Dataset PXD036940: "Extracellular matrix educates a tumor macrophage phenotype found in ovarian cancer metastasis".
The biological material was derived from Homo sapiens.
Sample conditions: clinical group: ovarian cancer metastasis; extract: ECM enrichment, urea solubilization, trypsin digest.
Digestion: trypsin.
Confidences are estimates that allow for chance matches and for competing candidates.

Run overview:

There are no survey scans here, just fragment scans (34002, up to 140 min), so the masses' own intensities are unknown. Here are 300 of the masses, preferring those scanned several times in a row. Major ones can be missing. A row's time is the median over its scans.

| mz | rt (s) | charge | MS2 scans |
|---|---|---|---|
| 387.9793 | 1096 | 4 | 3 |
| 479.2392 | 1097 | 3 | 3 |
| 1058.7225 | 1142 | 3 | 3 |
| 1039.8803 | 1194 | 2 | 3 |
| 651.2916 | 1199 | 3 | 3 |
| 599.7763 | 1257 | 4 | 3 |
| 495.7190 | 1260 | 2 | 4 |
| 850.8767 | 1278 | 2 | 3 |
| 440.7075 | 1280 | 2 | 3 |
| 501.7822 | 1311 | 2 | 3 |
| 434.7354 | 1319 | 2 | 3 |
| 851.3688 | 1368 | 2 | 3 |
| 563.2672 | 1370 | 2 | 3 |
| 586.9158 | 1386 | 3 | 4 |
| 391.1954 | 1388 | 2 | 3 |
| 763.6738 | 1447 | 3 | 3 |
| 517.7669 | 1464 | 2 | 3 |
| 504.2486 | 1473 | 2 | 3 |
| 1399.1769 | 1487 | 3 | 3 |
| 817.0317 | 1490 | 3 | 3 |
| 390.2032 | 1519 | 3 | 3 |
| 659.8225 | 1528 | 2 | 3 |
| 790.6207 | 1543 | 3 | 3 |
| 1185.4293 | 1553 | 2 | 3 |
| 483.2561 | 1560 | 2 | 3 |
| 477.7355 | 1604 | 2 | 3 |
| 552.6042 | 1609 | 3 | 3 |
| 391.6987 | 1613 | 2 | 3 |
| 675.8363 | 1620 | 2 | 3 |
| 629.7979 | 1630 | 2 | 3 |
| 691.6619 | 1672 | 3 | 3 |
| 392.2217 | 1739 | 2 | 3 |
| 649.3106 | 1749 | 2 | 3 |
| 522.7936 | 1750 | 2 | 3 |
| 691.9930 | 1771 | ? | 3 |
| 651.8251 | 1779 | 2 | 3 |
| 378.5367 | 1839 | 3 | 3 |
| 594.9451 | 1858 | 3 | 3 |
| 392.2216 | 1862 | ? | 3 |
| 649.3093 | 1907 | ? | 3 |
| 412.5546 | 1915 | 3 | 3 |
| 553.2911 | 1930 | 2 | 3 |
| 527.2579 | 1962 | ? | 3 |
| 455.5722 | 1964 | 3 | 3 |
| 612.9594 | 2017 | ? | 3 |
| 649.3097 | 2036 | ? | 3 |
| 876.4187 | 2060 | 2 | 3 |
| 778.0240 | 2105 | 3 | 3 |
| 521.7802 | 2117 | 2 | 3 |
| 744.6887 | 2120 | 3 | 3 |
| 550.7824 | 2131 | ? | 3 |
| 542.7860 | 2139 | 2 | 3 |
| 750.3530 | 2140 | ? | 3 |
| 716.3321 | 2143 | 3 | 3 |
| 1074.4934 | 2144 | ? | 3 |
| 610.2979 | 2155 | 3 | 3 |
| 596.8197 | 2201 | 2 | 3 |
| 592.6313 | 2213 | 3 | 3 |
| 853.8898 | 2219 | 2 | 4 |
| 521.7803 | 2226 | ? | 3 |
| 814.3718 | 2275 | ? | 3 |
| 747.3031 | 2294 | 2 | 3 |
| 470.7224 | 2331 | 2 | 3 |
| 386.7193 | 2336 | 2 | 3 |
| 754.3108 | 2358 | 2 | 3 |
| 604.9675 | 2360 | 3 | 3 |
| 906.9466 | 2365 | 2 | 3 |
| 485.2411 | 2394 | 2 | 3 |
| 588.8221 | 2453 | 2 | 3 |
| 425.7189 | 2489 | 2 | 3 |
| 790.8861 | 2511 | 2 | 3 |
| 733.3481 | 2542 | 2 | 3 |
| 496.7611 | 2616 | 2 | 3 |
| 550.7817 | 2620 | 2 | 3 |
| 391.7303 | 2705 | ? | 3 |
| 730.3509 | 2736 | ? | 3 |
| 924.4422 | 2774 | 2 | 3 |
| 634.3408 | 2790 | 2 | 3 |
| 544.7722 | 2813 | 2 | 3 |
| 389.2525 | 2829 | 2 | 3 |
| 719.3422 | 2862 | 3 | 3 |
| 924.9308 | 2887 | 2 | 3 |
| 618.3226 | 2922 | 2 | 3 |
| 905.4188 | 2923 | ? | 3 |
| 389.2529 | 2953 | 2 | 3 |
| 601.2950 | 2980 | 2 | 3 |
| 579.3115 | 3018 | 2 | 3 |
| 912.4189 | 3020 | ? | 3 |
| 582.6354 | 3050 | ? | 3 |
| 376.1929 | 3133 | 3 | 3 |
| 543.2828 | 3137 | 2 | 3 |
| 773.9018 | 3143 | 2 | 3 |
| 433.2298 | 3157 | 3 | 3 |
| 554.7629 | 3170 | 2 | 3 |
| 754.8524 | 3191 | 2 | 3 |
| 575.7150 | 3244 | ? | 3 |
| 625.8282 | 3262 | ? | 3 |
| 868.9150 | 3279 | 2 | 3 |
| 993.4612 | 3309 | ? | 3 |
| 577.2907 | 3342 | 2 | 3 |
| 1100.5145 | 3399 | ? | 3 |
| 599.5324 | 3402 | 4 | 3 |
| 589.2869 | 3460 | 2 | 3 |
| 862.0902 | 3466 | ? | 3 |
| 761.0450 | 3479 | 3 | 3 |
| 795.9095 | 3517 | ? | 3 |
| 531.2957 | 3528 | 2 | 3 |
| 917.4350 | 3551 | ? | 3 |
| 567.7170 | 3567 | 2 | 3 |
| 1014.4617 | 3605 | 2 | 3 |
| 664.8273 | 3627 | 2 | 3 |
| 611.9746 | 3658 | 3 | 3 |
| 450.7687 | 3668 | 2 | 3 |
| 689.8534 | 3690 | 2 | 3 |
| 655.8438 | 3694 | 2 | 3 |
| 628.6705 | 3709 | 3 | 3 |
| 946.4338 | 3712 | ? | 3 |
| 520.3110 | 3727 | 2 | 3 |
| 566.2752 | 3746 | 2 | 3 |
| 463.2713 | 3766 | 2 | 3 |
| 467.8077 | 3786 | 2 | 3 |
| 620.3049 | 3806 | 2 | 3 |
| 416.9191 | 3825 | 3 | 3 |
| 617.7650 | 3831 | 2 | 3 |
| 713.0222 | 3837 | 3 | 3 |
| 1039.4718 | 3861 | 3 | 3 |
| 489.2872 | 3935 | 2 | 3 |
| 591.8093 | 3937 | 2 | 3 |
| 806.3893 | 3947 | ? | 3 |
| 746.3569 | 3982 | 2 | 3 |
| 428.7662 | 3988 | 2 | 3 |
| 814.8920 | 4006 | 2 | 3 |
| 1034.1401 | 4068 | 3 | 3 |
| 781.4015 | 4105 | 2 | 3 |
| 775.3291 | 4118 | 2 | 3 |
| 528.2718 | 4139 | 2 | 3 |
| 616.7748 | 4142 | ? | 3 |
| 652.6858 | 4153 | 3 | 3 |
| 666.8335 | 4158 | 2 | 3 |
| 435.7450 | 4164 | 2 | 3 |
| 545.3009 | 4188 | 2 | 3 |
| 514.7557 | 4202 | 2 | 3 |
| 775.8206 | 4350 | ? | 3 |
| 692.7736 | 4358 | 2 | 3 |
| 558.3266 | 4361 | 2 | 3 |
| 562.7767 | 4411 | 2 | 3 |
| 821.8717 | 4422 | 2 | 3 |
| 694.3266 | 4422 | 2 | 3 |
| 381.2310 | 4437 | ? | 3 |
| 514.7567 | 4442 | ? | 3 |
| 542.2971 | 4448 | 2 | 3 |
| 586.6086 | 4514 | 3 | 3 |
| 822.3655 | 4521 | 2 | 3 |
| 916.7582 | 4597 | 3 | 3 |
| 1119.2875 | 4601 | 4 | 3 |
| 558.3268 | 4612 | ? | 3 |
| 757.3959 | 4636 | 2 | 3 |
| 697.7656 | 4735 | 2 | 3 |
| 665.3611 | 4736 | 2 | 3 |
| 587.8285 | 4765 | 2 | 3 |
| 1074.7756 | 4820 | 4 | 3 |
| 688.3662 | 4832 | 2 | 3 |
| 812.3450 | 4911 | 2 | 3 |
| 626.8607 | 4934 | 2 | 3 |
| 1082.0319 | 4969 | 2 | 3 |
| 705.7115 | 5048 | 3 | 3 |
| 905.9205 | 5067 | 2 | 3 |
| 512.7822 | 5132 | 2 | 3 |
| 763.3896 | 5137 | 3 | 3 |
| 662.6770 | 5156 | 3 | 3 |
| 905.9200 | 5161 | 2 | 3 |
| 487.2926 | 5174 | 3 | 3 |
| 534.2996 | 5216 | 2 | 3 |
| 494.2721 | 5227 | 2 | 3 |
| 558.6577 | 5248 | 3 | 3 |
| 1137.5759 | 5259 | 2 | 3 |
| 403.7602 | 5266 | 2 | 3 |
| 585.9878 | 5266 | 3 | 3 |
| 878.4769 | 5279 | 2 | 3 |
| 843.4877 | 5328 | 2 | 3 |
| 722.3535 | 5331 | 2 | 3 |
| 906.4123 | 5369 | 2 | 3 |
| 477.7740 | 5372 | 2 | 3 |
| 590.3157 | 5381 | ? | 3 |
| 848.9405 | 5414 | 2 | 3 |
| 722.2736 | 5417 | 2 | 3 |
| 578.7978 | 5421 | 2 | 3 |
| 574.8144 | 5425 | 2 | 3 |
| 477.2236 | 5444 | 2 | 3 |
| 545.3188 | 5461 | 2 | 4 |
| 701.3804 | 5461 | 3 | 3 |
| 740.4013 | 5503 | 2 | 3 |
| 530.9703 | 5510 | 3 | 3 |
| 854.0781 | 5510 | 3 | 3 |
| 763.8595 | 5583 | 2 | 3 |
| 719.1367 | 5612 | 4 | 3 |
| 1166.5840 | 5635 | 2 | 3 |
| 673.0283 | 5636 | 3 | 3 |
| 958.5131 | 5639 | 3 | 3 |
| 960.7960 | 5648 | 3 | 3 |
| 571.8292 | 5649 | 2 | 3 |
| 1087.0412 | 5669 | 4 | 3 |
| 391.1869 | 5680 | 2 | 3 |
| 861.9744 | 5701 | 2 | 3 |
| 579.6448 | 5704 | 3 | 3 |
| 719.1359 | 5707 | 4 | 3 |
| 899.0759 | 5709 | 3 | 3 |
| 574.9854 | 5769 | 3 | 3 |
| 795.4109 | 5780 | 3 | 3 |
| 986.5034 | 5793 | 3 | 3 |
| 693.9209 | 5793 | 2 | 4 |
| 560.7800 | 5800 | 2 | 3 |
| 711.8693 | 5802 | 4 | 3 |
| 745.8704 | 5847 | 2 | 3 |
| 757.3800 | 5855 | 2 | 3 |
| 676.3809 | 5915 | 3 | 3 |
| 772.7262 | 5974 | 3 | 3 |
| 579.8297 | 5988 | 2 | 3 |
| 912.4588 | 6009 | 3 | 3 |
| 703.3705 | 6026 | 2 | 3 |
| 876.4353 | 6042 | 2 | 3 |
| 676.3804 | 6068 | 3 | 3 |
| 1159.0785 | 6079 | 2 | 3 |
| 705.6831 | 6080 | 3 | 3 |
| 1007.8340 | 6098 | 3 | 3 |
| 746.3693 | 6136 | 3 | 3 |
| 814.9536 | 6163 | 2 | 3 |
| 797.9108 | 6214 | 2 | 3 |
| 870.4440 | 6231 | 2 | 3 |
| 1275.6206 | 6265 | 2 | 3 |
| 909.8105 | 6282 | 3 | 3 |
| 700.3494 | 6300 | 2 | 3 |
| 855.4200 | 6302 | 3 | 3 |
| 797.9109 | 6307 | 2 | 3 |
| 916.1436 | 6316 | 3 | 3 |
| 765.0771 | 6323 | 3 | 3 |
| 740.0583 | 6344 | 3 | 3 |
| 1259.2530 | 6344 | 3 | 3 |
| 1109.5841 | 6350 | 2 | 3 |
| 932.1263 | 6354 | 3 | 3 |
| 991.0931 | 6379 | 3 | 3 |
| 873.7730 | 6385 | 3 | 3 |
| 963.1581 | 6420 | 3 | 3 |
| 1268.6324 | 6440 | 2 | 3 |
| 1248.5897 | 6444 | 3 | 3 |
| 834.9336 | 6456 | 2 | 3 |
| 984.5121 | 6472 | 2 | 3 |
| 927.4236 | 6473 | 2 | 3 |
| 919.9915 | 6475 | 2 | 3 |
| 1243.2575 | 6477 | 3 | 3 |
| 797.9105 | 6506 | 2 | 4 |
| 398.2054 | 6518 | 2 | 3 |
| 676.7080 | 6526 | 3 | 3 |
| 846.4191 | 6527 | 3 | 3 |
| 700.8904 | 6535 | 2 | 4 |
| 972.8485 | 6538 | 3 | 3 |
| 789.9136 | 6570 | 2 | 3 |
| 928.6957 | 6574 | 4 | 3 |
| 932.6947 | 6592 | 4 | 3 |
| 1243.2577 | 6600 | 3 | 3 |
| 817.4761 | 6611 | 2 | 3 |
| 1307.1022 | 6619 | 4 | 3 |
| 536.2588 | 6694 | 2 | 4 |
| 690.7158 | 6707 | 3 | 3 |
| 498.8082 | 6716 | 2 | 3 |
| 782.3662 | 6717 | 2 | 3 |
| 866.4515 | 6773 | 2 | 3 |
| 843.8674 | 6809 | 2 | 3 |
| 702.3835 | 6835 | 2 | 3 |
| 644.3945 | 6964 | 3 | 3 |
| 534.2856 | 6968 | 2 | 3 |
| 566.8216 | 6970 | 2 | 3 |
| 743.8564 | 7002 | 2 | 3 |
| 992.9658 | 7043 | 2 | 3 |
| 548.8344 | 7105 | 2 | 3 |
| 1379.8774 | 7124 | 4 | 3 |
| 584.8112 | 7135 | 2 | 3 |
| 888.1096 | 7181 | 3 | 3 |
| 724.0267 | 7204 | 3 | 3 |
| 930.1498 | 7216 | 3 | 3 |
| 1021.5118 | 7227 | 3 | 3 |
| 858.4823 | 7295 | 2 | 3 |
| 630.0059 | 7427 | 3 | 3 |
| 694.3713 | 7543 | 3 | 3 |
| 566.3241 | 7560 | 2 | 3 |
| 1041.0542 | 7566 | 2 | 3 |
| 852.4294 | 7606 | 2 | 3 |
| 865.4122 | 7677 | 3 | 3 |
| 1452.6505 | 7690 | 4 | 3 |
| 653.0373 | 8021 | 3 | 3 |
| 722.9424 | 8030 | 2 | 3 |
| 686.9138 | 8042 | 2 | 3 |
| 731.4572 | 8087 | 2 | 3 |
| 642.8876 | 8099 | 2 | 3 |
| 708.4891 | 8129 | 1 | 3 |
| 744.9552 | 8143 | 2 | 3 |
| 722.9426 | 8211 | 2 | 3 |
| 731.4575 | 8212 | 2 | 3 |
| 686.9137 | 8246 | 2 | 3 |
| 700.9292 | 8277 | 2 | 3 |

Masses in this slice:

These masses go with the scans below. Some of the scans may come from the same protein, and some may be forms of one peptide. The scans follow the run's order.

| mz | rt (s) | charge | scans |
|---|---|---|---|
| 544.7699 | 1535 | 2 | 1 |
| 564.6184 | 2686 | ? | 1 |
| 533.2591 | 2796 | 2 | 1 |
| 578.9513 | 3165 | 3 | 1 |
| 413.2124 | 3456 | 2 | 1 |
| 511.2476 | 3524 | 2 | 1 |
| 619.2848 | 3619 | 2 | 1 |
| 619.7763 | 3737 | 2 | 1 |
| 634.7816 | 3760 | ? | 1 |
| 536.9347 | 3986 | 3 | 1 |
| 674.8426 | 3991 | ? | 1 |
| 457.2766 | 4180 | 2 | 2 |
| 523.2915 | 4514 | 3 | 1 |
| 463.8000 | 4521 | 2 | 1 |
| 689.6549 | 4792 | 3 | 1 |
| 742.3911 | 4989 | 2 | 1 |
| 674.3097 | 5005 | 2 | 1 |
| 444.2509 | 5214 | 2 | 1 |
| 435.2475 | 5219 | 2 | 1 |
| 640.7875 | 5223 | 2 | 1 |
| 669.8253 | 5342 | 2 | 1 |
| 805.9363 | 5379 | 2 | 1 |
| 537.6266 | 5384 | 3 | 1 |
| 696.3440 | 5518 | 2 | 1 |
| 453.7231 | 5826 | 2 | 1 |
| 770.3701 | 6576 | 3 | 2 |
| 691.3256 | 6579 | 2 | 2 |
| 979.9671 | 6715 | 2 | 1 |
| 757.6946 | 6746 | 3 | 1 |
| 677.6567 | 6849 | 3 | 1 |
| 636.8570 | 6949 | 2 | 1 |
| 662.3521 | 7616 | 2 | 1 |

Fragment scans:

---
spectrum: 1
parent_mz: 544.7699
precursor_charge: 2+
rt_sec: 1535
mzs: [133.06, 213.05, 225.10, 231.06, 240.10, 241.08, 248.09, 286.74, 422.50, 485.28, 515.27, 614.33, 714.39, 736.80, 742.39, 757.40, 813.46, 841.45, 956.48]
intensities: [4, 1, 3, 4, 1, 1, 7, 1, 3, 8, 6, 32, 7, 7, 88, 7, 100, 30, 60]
Fragment assignments: 813.46: a7, 742.39: b6, 956.48: b8, 614.33: b5, 841.45: b7, 485.28: b4, 714.39: a6, 248.09: y2, 231.06: y2-NH3, 133.06: y1
Matches:
#1 RLSQEQVDN - very strong
From: MICOS complex subunit MIC60 (IMMT, Q16891)

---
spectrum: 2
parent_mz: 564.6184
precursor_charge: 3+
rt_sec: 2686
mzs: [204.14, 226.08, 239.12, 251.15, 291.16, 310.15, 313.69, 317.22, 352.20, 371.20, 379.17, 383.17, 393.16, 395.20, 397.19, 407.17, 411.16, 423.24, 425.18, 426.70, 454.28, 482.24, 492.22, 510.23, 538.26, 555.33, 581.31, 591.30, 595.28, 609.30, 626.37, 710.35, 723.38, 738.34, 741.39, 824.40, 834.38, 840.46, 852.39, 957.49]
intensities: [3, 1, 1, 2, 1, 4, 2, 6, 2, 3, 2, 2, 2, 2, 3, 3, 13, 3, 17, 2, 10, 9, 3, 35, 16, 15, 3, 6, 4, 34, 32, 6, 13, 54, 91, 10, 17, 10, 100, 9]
Fragment assignments: 852.39: b8, 741.39: y7, 738.34: b7, 510.23: b5, 609.30: b6, 626.37: y6, 834.38: b8-H2O, 425.18: DATH internal, 555.33: y5, 723.38: y7-H2O, 411.16: b4, 824.40: a8, 840.46: y8, 454.28: y4, 482.24: a5, 317.22: y3, 591.30: b6-H2O, 710.35: a7, 310.15: ATH internal, 423.24: ATHI internal, 581.31: a6, 371.20: y7²⁺, 492.22: b5-H2O, 204.14: y2, 352.20: THI internal, 393.16: b4-H2O, 426.70: b8²⁺, 395.20: GTHV internal, 313.69: y6²⁺, 251.15: HI internal, 383.17: a4, 239.12: TH internal
Matches:
#1 DGTHVVENVDATHIGK - very strong
From: Coagulation factor XIII A chain (F13A1, P00488)

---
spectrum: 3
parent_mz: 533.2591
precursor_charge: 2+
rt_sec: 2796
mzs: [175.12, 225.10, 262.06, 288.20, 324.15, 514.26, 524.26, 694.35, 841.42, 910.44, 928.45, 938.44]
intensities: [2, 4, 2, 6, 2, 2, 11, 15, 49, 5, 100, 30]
Fragment assignments: 928.45: y7, 841.42: y6, 694.35: y5, 524.26: p-H2O²⁺, 288.20: y2, 910.44: y7-H2O, 225.10: b2, 175.12: y1, 514.26: y4-NH3
Matches:
#1 HSFYNELR - very strong
From: Actin, aortic smooth muscle (ACTA2, P62736) (or a close relative)

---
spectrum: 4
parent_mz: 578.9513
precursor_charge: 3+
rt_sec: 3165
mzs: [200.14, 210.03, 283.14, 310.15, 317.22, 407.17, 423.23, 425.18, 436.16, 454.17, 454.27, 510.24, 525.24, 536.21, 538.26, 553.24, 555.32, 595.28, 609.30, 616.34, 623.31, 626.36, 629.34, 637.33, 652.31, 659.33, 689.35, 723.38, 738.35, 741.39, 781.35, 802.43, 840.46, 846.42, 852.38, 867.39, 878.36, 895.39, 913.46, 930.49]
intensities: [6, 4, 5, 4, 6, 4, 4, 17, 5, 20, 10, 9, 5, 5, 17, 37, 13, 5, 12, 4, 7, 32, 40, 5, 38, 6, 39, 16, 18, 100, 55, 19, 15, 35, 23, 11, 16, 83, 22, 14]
Compared with scan 2, this peptide measures about 43.00 Da heavier. Shared peaks include that scan's y3, y4, y5, y6, y7 and y8. Shifted by that mass: scan 2's b4 to 454.17, b5 to 553.24, b6 to 652.31, b7 to 781.35, b8 to 895.39.
Fragment assignments: 741.39: y7, 895.39: b8, 781.35: b7, 652.31: b6, 553.24: b5, 626.36: y6, 454.17: b4, 425.18: DATH internal, 878.36: b8-NH3, 723.38: y7-H2O, 840.46: y8, 555.32: y5, 867.39: a8, 454.27: y4, 317.22: y3, 525.24: a5, 436.16: b4-H2O, 423.23: ATHI internal, 310.15: ATH internal
Matches:
#1 [Carbamyl]-DGTHVVENVDATHIGK - moderate
From: Coagulation factor XIII A chain (F13A1, P00488), if the peptide is right

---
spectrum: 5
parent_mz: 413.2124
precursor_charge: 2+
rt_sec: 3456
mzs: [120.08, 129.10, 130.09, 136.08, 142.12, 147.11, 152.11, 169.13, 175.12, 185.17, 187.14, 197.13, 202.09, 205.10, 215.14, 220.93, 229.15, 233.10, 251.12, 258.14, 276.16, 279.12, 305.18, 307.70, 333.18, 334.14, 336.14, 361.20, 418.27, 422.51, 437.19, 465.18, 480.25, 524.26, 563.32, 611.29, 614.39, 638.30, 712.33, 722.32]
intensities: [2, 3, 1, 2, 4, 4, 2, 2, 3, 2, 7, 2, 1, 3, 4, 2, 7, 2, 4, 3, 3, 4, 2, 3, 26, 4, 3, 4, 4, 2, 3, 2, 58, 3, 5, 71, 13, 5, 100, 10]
Fragment assignments: 712.33: y6, 611.29: y5, 480.25: y4, 333.18: y3, 187.14: a2, 334.14: FGE internal, 279.12: MF internal, 251.12: MF-CO internal, 215.14: b2, 147.11: y1, 258.14: y2-H2O, 205.10: FG internal, 336.14: MFG internal, 276.16: y2, 129.10: y1-H2O, 437.19: TMFG internal, 465.18: MFGE internal, 120.08: Imm-F, 197.13: b2-H2O, 233.10: TM internal, 130.09: y1-NH3
Matches:
#1 LTMFGEK - very strong
From: Myosin regulatory light polypeptide 9 (MYL9, P24844) (or a close relative)

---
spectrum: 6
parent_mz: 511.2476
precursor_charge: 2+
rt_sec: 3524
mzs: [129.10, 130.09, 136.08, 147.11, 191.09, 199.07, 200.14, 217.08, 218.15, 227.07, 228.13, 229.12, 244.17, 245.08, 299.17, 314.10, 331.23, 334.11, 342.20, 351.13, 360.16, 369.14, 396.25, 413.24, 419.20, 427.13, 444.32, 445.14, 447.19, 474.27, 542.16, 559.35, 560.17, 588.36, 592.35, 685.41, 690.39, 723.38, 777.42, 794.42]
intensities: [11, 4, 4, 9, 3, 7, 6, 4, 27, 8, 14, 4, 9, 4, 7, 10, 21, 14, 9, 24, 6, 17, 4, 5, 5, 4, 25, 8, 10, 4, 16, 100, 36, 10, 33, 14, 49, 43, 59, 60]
Fragment assignments: 559.35: y5, 777.42: y7, 690.39: y6, 560.17: b5-H2O, 218.15: y2, 444.32: y4, 331.23: y3, 334.11: DSM internal, 129.10: y1-H2O, 447.19: SMDL internal, 314.10: b3-H2O, 342.20: DLI internal, 147.11: y1, 445.14: b4-H2O, 227.07: b2-H2O, 200.14: y2-H2O, 360.16: MDL internal, 413.24: DLIA internal, 229.12: DL internal, 130.09: y1-NH3, 217.08: a2, 245.08: b2
Matches:
#1 EDSMDLIAK - very strong
From: Citrate synthase, mitochondrial (CS, O75390)

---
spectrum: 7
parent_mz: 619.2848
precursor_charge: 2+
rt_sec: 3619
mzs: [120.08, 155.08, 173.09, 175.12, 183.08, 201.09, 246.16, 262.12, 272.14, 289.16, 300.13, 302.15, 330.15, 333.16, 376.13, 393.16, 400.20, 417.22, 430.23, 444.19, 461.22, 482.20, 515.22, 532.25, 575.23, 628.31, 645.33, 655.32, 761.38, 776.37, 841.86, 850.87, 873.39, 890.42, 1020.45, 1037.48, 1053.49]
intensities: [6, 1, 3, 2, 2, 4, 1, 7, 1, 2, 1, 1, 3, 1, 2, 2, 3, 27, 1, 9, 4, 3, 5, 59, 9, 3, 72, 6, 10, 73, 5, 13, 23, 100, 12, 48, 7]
Fragment assignments: 890.42: y7, 776.37: y6, 645.33: y5, 532.25: y4, 1037.48: y8, 417.22: y3, 873.39: y7-NH3, 1020.45: y8-NH3, 444.19: b4-H2O, 575.23: b5-H2O, 262.12: FN internal, 120.08: Imm-F, 515.22: y4-NH3, 201.09: b2, 400.20: y3-NH3, 628.31: y5-NH3, 173.09: a2, 330.15: b3-H2O, 393.16: FNM internal, 289.16: y2, 183.08: b2-H2O, 175.12: y1, 272.14: y2-NH3, 333.16: AFN internal
Matches:
#1 EAFNMIDQNR - very strong
From: Myosin regulatory light polypeptide 9 (MYL9, P24844) (or a close relative)

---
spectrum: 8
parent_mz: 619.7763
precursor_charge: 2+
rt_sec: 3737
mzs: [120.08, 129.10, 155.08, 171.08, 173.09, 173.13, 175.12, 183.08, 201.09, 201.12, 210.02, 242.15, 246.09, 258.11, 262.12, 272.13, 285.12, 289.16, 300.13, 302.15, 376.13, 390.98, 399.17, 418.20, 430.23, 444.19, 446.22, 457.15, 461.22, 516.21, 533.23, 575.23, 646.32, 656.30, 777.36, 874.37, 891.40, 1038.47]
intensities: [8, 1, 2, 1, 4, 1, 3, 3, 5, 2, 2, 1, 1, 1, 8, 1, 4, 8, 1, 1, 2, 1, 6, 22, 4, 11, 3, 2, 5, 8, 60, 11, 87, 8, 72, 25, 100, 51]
Relative to scan 7, the neutral mass is about 0.98 Da heavier. Shared peaks include scan 7's b2, y1 and y2. Shifted by that mass: scan 7's y3 to 418.20, y4 to 533.23, y5 to 646.32, y6 to 777.36, y7 to 891.40.
Fragment assignments: 891.40: y7, 646.32: y5, 777.36: y6, 533.23: y4, 1038.47: y8, 874.37: y7-NH3, 418.20: y3, 575.23: b5-H2O, 444.19: b4-H2O, 289.16: y2, 516.21: y4-NH3, 120.08: Imm-F, 262.12: FN internal, 201.09: b2, 173.09: a2, 175.12: y1, 183.08: b2-H2O, 272.13: y2-NH3, 246.09: NM internal
Matches:
#1 EAFNMIDQ[Deamidated]NR - very strong
From: Myosin regulatory light polypeptide 9 (MYL9, P24844) (or a close relative)

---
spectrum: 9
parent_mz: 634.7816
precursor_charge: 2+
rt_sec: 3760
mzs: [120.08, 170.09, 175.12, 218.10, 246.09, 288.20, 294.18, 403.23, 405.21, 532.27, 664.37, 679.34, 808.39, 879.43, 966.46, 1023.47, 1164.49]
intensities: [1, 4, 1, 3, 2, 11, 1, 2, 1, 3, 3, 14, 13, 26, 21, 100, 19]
Fragment assignments: 1023.47: y9, 966.46: y8, 679.34: y5, 808.39: y6, 288.20: y2, 218.10: a2, 532.27: y4, 246.09: b2, 403.23: y3, 175.12: y1, 120.08: Imm-F
Matches:
#1 NMGSAEFEDIR - very strong
From: Collagen alpha-6(VI) chain (COL6A6, A6NMZ7)

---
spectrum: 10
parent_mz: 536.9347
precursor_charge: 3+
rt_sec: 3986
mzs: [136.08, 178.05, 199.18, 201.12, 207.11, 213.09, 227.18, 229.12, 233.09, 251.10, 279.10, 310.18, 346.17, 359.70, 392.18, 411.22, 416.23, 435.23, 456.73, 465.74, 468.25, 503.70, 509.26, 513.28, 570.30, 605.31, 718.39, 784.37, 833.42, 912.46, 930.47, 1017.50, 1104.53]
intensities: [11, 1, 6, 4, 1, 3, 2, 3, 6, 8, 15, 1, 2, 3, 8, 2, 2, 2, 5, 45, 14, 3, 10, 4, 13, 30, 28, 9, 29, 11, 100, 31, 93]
Fragment assignments: 930.47: y8, 1104.53: y10, 465.74: y8²⁺, 1017.50: y9, 605.31: y5, 833.42: y7, 718.39: y6, 279.10: b2, 468.25: y4, 912.46: y8-H2O, 136.08: Imm-Y, 509.26: y9²⁺, 392.18: b3, 251.10: a2, 199.18: LI-CO internal, 456.73: y8-H2O²⁺, 201.12: IS internal, 213.09: PD internal, 229.12: DL internal, 359.70: y6²⁺, 227.18: LI internal, 411.22: y3, 310.18: y2
Matches:
#1 YDLISSPDIHGTYK - very strong
From: Pigment epithelium-derived factor (SERPINF1, P36955)

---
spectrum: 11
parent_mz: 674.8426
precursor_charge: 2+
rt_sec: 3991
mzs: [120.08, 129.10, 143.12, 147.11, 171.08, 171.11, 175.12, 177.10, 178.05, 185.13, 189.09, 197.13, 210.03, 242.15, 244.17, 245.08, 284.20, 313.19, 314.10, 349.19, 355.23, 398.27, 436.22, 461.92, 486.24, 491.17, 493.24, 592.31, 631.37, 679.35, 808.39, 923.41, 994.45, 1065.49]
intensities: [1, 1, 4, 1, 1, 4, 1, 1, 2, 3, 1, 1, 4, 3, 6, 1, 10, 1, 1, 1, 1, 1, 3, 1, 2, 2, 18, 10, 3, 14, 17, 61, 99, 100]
Fragment assignments: 1065.49: y11, 994.45: y10, 923.41: y9, 493.24: y5, 808.39: y8, 679.35: y7, 284.20: b3, 592.31: y6, 171.11: b2, 143.12: a2, 436.22: y4, 185.13: LA internal, 147.11: y1, 349.19: y3, 129.10: y1-H2O, 245.08: DE internal, 355.23: b4
Matches:
#1 GILAADESVGSMAK - very strong
From: Fructose-bisphosphate aldolase C (ALDOC, P09972)

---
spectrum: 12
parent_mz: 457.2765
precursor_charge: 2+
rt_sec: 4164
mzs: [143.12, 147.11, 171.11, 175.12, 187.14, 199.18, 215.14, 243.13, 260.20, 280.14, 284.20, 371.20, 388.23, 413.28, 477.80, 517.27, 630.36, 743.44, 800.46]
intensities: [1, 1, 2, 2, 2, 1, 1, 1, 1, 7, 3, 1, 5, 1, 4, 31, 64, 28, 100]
Fragment assignments: 800.46: y7, 630.36: y5, 517.27: y4, 743.44: y6, 388.23: y3, 284.20: b3, 175.12: y1, 171.11: b2, 215.14: LE-CO internal, 371.20: y3-NH3, 143.12: a2, 243.13: LE internal
Matches:
#1 LGLLENVR - very strong
From: Unconventional myosin-Ib (MYO1B, O43795) (or a close relative)

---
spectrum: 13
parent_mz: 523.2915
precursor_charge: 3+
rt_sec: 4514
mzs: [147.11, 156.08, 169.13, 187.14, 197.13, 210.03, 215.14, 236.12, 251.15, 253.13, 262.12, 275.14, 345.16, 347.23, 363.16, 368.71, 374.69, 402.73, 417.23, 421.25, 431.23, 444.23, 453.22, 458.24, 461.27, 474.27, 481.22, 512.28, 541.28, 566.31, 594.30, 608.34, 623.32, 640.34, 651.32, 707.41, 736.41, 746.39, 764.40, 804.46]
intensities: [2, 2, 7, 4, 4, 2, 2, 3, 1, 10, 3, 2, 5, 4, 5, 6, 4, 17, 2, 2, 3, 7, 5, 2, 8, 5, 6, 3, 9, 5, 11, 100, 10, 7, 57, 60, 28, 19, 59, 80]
Fragment assignments: 608.34: y5, 804.46: y7, 707.41: y6, 764.40: b8, 651.32: b7, 736.41: a8, 746.39: b8-H2O, 402.73: y7²⁺, 594.30: b6, 623.32: a7, 461.27: y4, 169.13: PV-CO internal, 481.22: b5, 345.16: FNT-H2O internal, 566.31: a6, 453.22: a5, 363.16: FNT internal, 197.13: PV internal, 347.23: y3, 431.23: b9²⁺, 262.12: FN internal, 147.11: y1, 458.24: PVFN internal, 421.25: HLGL internal, 251.15: HL internal
Matches:
#1 GGQTHLGLPVFNTVK - very strong
From: Succinate--CoA ligase [ADP/GDP-forming] subunit alpha, mitochondrial (SUCLG1, P53597)

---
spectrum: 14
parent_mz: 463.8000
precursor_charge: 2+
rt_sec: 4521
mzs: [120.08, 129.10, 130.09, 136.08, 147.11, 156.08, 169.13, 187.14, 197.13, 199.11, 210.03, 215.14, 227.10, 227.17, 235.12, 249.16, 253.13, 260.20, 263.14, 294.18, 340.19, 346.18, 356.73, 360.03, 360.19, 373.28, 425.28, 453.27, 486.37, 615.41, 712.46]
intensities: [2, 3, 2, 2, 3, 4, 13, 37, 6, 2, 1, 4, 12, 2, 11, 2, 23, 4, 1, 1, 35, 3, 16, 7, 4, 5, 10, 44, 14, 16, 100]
Fragment assignments: 712.46: y6, 453.27: IPEI internal, 187.14: a2, 340.19: IPE internal, 356.73: y6²⁺, 615.41: y5, 486.37: y4, 227.10: PE internal, 197.13: b2-H2O, 373.28: y3, 215.14: b2, 260.20: y2, 147.11: y1, 129.10: y1-H2O, 199.11: PE-CO internal, 130.09: y1-NH3, 227.17: II internal, 294.18: b3-H2O
Matches:
#1 TIPEIIIK - very strong
From: Coagulation factor XIII A chain (F13A1, P00488)

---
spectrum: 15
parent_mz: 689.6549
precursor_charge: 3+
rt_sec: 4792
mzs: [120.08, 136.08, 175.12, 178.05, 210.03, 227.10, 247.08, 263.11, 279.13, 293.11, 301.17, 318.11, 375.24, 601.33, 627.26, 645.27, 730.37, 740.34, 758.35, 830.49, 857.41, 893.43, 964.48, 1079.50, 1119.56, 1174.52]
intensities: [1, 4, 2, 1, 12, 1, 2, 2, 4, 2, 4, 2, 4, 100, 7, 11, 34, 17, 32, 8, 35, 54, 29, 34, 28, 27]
Fragment assignments: 601.33: y5, 893.43: y7, 857.41: b8, 730.37: y6, 1079.50: y9, 758.35: b7, 964.48: y8, 1174.52: b11, 740.34: b7-H2O, 645.27: b6, 627.26: b6-H2O, 301.17: y5²⁺, 375.24: y3, 136.08: Imm-Y, 247.08: MD internal, 263.11: b2, 293.11: YE internal, 175.12: y1, 318.11: MDA internal, 120.08: Imm-F, 227.10: EP internal
Matches:
#1 FDHSGTLVMDAYEPEISR - very strong
From: Signal peptidase complex subunit 2 (SPCS2, Q15005)

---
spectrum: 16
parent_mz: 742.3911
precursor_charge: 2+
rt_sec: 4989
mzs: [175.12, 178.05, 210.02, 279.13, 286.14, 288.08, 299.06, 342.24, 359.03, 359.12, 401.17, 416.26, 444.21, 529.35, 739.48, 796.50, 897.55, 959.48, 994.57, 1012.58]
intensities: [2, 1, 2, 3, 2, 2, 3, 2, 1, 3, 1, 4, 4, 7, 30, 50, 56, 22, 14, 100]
Fragment assignments: 1012.58: y9, 897.55: y8, 796.50: y7, 739.48: y6, 994.57: y9-H2O, 529.35: y4, 416.26: y3, 359.12: b4, 175.12: y1, 288.08: DDG internal, 286.14: DGL internal, 401.17: DDGL internal
Matches:
#1 ADDGLDTGPILLQR - very strong
From: Mitochondrial 10-formyltetrahydrofolate dehydrogenase (ALDH1L2, Q3SY69)

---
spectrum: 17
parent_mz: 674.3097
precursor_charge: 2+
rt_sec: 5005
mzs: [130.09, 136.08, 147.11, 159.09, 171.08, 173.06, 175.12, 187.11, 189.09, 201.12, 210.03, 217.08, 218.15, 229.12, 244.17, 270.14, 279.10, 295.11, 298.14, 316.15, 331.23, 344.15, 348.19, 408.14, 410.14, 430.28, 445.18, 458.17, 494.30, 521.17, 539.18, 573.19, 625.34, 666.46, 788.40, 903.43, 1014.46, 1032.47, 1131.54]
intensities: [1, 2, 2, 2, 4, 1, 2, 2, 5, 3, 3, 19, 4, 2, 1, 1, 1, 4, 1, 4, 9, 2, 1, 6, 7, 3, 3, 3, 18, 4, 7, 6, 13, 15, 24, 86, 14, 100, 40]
Fragment assignments: 1032.47: y8, 903.43: y7, 1131.54: y9, 788.40: y6, 217.08: b2, 494.30: y4, 1014.46: y8-H2O, 625.34: y5, 331.23: y3, 539.18: EDYM internal, 410.14: DYM internal, 408.14: EDY internal, 189.09: a2, 316.15: b3, 295.11: YM internal, 218.15: y2, 458.17: YMY internal, 201.12: y2-NH3, 229.12: VE internal, 136.08: Imm-Y, 344.15: DVE internal, 147.11: y1, 298.14: b3-H2O, 348.19: YLA internal, 130.09: y1-NH3, 279.10: DY internal
Matches:
#1 TDVEDYMYLAK - very strong
From: Mitochondrial 10-formyltetrahydrofolate dehydrogenase (ALDH1L2, Q3SY69)

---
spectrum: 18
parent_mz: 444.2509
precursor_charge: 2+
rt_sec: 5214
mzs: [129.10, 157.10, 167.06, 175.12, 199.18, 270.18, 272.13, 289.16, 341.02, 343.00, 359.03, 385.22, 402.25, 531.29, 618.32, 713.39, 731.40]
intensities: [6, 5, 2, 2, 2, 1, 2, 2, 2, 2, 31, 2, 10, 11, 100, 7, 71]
Fragment assignments: 618.32: y5, 731.40: y6, 531.29: y4, 402.25: y3, 129.10: a1, 157.10: b1, 272.13: y2-NH3, 175.12: y1, 385.22: y3-NH3, 289.16: y2, 270.18: b2
Matches:
#1 [Carbamyl]-IISEINR - strong
From: EMILIN-1 (EMILIN1, Q9Y6C2)

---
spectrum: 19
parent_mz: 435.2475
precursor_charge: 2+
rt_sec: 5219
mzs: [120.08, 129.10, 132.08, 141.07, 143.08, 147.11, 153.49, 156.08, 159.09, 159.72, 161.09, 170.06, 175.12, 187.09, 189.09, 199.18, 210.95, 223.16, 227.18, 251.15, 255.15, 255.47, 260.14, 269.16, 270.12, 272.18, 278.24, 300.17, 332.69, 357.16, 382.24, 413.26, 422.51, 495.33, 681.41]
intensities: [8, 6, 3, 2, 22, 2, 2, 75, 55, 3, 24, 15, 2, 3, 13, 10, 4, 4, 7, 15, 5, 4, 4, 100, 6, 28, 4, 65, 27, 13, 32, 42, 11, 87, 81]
Fragment assignments: 269.16: y2, 495.33: y4, 681.41: y5, 156.08: y1, 300.17: WL internal, 159.09: Imm-W, 413.26: WLI internal, 382.24: y3, 272.18: WL-CO internal, 161.09: a2, 251.15: y2-H2O, 357.16: b3-H2O, 189.09: b2, 199.18: LI-CO internal, 227.18: LI internal
Matches:
#1 STWLILH - very strong
From: Cytochrome b5 (CYB5A, P00167)

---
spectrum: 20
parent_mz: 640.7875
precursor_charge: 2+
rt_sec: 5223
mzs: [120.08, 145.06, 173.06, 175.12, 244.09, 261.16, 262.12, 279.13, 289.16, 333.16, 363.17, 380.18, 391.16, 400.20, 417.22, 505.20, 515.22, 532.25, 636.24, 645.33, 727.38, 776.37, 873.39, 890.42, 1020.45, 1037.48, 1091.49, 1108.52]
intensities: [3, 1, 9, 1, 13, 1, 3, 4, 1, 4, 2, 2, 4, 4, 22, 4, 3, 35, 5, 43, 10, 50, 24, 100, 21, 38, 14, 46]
Relative to scan 7, this peptide measures about 43.01 Da heavier. Recurring here: that scan's y1, y2, y3, y4, y5, y6, y7 and y8. Shifted by that mass: scan 7's b2 to 244.09.
Fragment assignments: 890.42: y7, 776.37: y6, 1108.52: y9, 645.33: y5, 1037.48: y8, 532.25: y4, 873.39: y7-NH3, 417.22: y3, 1020.45: y8-NH3, 1091.49: y9-NH3, 244.09: b2, 173.06: b1, 636.24: b5, 505.20: b4, 391.16: b3, 333.16: AFN internal, 400.20: y3-NH3, 120.08: Imm-F, 515.22: y4-NH3, 262.12: FN internal, 363.17: a3, 175.12: y1, 289.16: y2, 145.06: a1
Matches:
#1 [Carbamyl]-EAFNMIDQNR - strong
From: Myosin regulatory light polypeptide 9 (MYL9, P24844) (or a close relative)

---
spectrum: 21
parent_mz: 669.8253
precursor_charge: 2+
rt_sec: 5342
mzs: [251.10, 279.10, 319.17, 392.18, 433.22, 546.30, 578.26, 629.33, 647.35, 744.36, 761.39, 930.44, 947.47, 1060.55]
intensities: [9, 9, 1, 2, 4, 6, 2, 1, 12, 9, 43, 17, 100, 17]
Fragment assignments: 947.47: y8, 761.39: y7, 930.44: y8-NH3, 1060.55: y9, 647.35: y6, 251.10: a2, 744.36: y7-NH3, 279.10: b2, 546.30: y5, 433.22: y4, 392.18: b3, 578.26: b4, 629.33: y6-H2O, 319.17: y3
Matches:
#1 DYIWNTLNSGR - very strong
From: Citrate synthase, mitochondrial (CS, O75390)

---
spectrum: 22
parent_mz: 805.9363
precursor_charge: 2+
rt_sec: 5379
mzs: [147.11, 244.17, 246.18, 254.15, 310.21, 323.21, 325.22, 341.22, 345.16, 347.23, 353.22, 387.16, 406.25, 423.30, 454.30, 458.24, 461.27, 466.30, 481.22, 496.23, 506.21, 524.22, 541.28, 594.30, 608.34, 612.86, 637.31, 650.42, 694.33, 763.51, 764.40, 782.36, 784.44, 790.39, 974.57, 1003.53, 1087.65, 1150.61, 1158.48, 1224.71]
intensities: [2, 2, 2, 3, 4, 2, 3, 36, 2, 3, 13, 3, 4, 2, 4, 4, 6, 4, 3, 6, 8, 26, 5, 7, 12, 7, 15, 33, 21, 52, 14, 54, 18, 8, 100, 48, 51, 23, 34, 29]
Fragment assignments: 974.57: y9, 1087.65: y10, 1003.53: b10, 1224.71: y11, 524.22: b5, 1150.61: b11, 694.33: b7, 637.31: b6, 608.34: y5, 790.39: b8-NH3, 506.21: b5-H2O, 612.86: y11²⁺, 496.23: a5, 461.27: y4, 310.21: LPV internal, 458.24: PVFN internal, 347.23: y3, 387.16: b4, 246.18: y2, 147.11: y1
Matches:
#1 [Carbamyl]-GGQTHLGLPVFNTVK - weak
From: Succinate--CoA ligase [ADP/GDP-forming] subunit alpha, mitochondrial (SUCLG1, P53597), if the peptide is right

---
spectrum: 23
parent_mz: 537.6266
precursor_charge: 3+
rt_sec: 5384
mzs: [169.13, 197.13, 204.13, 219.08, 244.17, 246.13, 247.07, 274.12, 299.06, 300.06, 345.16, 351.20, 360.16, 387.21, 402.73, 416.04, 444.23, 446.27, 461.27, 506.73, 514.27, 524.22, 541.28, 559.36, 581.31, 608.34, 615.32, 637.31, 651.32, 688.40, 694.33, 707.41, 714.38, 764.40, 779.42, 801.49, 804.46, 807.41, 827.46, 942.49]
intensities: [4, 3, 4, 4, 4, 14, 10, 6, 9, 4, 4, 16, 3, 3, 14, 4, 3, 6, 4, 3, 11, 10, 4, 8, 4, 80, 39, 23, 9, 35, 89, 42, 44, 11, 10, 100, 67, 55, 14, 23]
Against scan 13, this peptide measures about 43.01 Da heavier. The peaks in common include scan 13's y4, y5, y6, y7 and y7²⁺. Moved by the same mass: scan 13's b5 to 524.22, b6 to 637.31, b7 to 694.33, b8 to 807.41.
Fragment assignments: 694.33: b7, 608.34: y5, 804.46: y7, 807.41: b8, 707.41: y6, 637.31: b6, 402.73: y7²⁺, 524.22: b5, 779.42: a8, 169.13: PV-CO internal, 461.27: y4, 444.23: b9-NH3²⁺, 197.13: PV internal
Matches:
#1 [Carbamyl]-GGQTHLGLPVFNTVK - moderate
From: Succinate--CoA ligase [ADP/GDP-forming] subunit alpha, mitochondrial (SUCLG1, P53597), if the peptide is right

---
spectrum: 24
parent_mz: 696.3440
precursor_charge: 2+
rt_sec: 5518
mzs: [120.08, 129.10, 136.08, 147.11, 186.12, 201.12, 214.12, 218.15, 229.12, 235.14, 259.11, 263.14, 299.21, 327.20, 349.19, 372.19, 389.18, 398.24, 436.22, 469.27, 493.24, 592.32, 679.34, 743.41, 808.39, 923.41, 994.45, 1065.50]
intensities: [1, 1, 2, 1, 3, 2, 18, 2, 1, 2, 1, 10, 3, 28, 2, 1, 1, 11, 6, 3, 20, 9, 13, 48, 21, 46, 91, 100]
Compared with scan 11, this peptide measures about 43.00 Da heavier. Recurring here: scan 11's y4, y5, y6, y7, y8, y9, y10 and y11. Moved by the same mass: scan 11's b2 to 214.12, b3 to 327.20, b4 to 398.24.
Fragment assignments: 1065.50: y11, 994.45: y10, 923.41: y9, 327.20: b3, 808.39: y8, 493.24: y5, 214.12: b2, 679.34: y7, 398.24: b4, 592.32: y6, 436.22: y4, 469.27: b5, 299.21: a3, 186.12: a2, 218.15: y2, 349.19: y3, 201.12: y2-NH3, 147.11: y1, 129.10: y1-H2O
Matches:
#1 [Carbamyl]-GILAADESVGSMAK - strong
From: Fructose-bisphosphate aldolase C (ALDOC, P09972)

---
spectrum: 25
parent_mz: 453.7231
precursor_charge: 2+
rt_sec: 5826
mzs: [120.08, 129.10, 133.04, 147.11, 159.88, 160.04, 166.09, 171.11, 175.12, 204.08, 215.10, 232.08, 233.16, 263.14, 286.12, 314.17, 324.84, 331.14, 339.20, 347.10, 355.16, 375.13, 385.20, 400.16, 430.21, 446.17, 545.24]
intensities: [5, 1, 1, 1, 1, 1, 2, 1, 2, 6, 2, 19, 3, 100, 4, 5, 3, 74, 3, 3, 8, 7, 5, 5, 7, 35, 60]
Fragment assignments: 263.14: y2, 331.14: b3, 545.24: b5, 232.08: b2, 430.21: b4, 204.08: a2, 314.17: VVD internal, 120.08: Imm-F, 166.09: y1, 215.10: VD internal, 171.11: AV internal, 133.04: a1
Matches:
#1 C[Carbamidomethyl]AVVDVPF - very strong
From: Glutamate dehydrogenase 1, mitochondrial (GLUD1, P00367) (or a close relative)

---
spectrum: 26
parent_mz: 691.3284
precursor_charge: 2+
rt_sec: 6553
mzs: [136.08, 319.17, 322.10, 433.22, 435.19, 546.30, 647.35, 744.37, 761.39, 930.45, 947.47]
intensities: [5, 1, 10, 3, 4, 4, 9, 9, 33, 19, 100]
Compared with scan 21, the neutral mass is about 43.01 Da heavier. Recurring here: scan 21's y3, y4, y5, y6, y7 and y8. Moved by the same mass: scan 21's b2 to 322.10, b3 to 435.19.
Fragment assignments: 947.47: y8, 761.39: y7, 930.45: y8-NH3, 322.10: b2, 744.37: y7-NH3, 647.35: y6, 136.08: Imm-Y, 546.30: y5, 435.19: b3, 433.22: y4, 319.17: y3
Matches:
#1 [Carbamyl]-DYIWNTLNSGR - strong
From: Citrate synthase, mitochondrial (CS, O75390)

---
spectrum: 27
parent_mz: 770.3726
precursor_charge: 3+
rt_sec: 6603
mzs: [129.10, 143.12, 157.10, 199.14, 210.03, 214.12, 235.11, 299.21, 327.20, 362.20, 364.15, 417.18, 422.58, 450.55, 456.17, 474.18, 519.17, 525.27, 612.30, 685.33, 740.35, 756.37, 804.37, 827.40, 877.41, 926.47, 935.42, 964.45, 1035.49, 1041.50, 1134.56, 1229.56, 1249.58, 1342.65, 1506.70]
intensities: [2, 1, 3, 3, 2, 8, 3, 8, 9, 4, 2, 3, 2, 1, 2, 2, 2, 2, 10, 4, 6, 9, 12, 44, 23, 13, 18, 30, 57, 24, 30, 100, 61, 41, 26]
Fragment assignments: 1249.58: y11, 1035.49: y9, 1134.56: y10, 964.45: y8, 1506.70: y13, 877.41: y7, 935.42: y16²⁺, 804.37: y14²⁺, 612.30: y5, 327.20: b3, 214.12: b2, 299.21: a3, 740.35: y6, 362.20: y3, 157.10: b1, 129.10: a1, 474.18: TEQD internal, 364.15: DFT internal, 525.27: y4
Matches:
#1 [Carbamyl]-LGILDFTEQDVASHQSYSQK - strong
From: Hematopoietic progenitor cell antigen CD34 (CD34, P28906)

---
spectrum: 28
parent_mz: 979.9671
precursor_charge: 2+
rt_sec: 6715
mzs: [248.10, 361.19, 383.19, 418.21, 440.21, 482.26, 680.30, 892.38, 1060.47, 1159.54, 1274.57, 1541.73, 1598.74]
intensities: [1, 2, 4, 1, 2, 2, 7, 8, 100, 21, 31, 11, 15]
Fragment assignments: 1060.47: y10, 1274.57: y12, 1159.54: y11, 1541.73: y15, 892.38: y8, 680.30: y6, 383.19: PGID internal, 361.19: b3, 482.26: PGIDV internal, 418.21: b4, 248.10: b2
Matches:
#1 [Carbamyl]-GFIGPGIDVPAPDMSTGER - strong
From: Glutamate dehydrogenase 1, mitochondrial (GLUD1, P00367)

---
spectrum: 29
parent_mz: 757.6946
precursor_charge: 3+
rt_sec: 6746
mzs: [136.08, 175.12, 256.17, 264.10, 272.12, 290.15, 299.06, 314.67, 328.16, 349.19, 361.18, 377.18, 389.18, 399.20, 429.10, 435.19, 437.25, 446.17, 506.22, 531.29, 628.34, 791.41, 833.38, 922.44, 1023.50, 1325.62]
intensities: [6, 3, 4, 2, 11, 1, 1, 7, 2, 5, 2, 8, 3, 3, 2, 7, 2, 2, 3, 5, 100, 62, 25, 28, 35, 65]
Fragment assignments: 628.34: y6, 1325.62: y13, 791.41: y7, 1023.50: y9, 922.44: y8, 833.38: b7, 272.12: b2, 435.19: b3, 314.67: y6²⁺, 136.08: Imm-Y, 531.29: y5, 175.12: y1, 399.20: ANNV internal, 506.22: b4, 361.18: y3, 290.15: y2
Matches:
#1 [Carbamyl]-DLYANNVLSGGTTMYPGIADR - moderate
From: Actin, aortic smooth muscle (ACTA2, P62736) (or a close relative), if the peptide is right

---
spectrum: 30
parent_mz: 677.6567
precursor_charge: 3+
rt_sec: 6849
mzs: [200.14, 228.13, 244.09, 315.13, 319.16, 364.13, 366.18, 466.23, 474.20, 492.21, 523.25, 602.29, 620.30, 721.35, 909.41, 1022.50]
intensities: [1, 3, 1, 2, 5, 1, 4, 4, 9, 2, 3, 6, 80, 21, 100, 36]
Fragment assignments: 909.41: y9, 620.30: y6, 1022.50: y10, 721.35: y7, 474.20: PGFGD internal, 602.29: y6-H2O, 319.16: y3, 466.23: y4, 228.13: b2, 523.25: y5, 315.13: NEA internal, 200.14: a2, 244.09: NE internal
Matches:
#1 INEASYMSILGMTPGFGDK - strong
From: Glutamate dehydrogenase 1, mitochondrial (GLUD1, P00367)

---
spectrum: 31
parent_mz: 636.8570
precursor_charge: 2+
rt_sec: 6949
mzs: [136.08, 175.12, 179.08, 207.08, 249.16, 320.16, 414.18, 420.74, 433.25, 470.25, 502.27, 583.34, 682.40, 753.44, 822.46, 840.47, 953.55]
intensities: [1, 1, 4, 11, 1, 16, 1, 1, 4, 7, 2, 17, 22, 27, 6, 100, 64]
Fragment assignments: 840.47: y8, 953.55: y9, 753.44: y7, 682.40: y6, 583.34: y5, 320.16: b2, 207.08: b1, 470.25: y4, 822.46: y8-H2O, 433.25: b3, 179.08: a1, 502.27: b4-H2O, 175.12: y1, 420.74: y8²⁺, 136.08: Imm-Y
Matches:
#1 [Carbamyl]-YLLSAVLTGHR - strong
From: EMILIN-1 (EMILIN1, Q9Y6C2)

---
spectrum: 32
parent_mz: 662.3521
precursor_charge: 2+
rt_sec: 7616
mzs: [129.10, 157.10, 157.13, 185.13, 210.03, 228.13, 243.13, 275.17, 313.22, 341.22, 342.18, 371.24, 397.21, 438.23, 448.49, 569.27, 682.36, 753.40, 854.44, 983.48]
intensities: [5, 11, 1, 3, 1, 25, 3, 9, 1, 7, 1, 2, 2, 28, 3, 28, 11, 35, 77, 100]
Fragment assignments: 983.48: y9, 854.44: y8, 753.40: y7, 569.27: y5, 438.23: y4, 228.13: b2, 157.10: b1, 682.36: y6, 275.17: y3, 341.22: b3, 129.10: a1, 185.13: AL internal, 243.13: LE internal, 313.22: a3, 157.13: AL-CO internal
Matches:
#1 [Carbamyl]-LALETALMYGAK - strong
From: Coagulation factor XIII A chain (F13A1, P00488)

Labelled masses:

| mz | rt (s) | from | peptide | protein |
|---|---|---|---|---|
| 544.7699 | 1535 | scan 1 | RLSQEQVDN | IMMT |
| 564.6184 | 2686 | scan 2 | DGTHVVENVDATHIGK | F13A1 |
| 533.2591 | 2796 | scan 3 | HSFYNELR | ACTA2 (or a close relative) |
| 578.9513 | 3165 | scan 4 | [Carbamyl]-DGTHVVENVDATHIGK (uncertain) | F13A1, if the peptide is right |
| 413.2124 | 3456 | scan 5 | LTMFGEK | MYL9 (or a close relative) |
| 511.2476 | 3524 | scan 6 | EDSMDLIAK | CS |
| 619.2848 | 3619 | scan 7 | EAFNMIDQNR | MYL9 (or a close relative) |
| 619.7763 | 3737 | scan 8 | EAFNMIDQ[Deamidated]NR | MYL9 (or a close relative) |
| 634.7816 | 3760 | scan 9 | NMGSAEFEDIR | COL6A6 |
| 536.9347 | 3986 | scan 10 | YDLISSPDIHGTYK | SERPINF1 |
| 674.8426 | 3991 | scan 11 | GILAADESVGSMAK | ALDOC |
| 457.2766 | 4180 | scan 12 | LGLLENVR | MYO1B (or a close relative) |
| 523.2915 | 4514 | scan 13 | GGQTHLGLPVFNTVK | SUCLG1 |
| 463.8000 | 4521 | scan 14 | TIPEIIIK | F13A1 |
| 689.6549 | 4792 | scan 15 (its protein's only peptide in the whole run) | FDHSGTLVMDAYEPEISR | SPCS2 (rests on one peptide) |
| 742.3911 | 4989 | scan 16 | ADDGLDTGPILLQR | ALDH1L2 |
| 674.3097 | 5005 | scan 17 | TDVEDYMYLAK | ALDH1L2 |
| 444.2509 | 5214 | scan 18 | [Carbamyl]-IISEINR | EMILIN1 |
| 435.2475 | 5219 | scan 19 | STWLILH | CYB5A |
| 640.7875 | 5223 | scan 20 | [Carbamyl]-EAFNMIDQNR | MYL9 (or a close relative) |
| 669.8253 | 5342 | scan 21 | DYIWNTLNSGR | CS |
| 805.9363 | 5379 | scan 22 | [Carbamyl]-GGQTHLGLPVFNTVK (only a guess) | SUCLG1, if the peptide is right |
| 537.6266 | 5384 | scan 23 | [Carbamyl]-GGQTHLGLPVFNTVK (uncertain) | SUCLG1, if the peptide is right |
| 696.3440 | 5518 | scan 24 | [Carbamyl]-GILAADESVGSMAK | ALDOC |
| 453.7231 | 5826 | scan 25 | C[Carbamidomethyl]AVVDVPF | GLUD1 (or a close relative) |
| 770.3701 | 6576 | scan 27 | [Carbamyl]-LGILDFTEQDVASHQSYSQK | CD34 |
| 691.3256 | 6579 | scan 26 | [Carbamyl]-DYIWNTLNSGR | CS |
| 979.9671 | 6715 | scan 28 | [Carbamyl]-GFIGPGIDVPAPDMSTGER | GLUD1 |
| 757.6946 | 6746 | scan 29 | [Carbamyl]-DLYANNVLSGGTTMYPGIADR (uncertain) | ACTA2 (or a close relative), if the peptide is right |
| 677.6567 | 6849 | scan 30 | INEASYMSILGMTPGFGDK | GLUD1 |
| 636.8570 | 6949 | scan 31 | [Carbamyl]-YLLSAVLTGHR | EMILIN1 |
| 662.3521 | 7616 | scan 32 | [Carbamyl]-LALETALMYGAK | F13A1 |

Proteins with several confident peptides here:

- Scans 2, 14 and 32: 3 peptides of Coagulation factor XIII A chain (F13A1, P00488). These scans cover residues 448-463, 493-504 and 629-636 of its 732 residues. Scan 4 may belong here too.
- Scans 5, 7, 8 and 20: 2 peptides of Myosin regulatory light polypeptide 9 (MYL9, P24844). These scans cover residues 36-45 and 87-93 of its 172 residues. Each could also come from a close relative.
- Scans 6, 21 and 26: 2 peptides of Citrate synthase, mitochondrial (CS, O75390). These scans cover residues 200-208 and 330-340 of its 466 residues.
- Scans 16 and 17: 2 peptides of Mitochondrial 10-formyltetrahydrofolate dehydrogenase (ALDH1L2, Q3SY69). These scans cover residues 159-172 and 813-823 of its 923 residues.
- Scans 18 and 31: 2 peptides of EMILIN-1 (EMILIN1, Q9Y6C2). These scans cover residues 685-691 and 915-925 of its 1016 residues.
- Scans 25, 28 and 30: 3 peptides of Glutamate dehydrogenase 1, mitochondrial (GLUD1, P00367). These scans cover residues 172-179, 213-231 and 284-302 of its 558 residues. 1 of the peptides could also come from a close relative.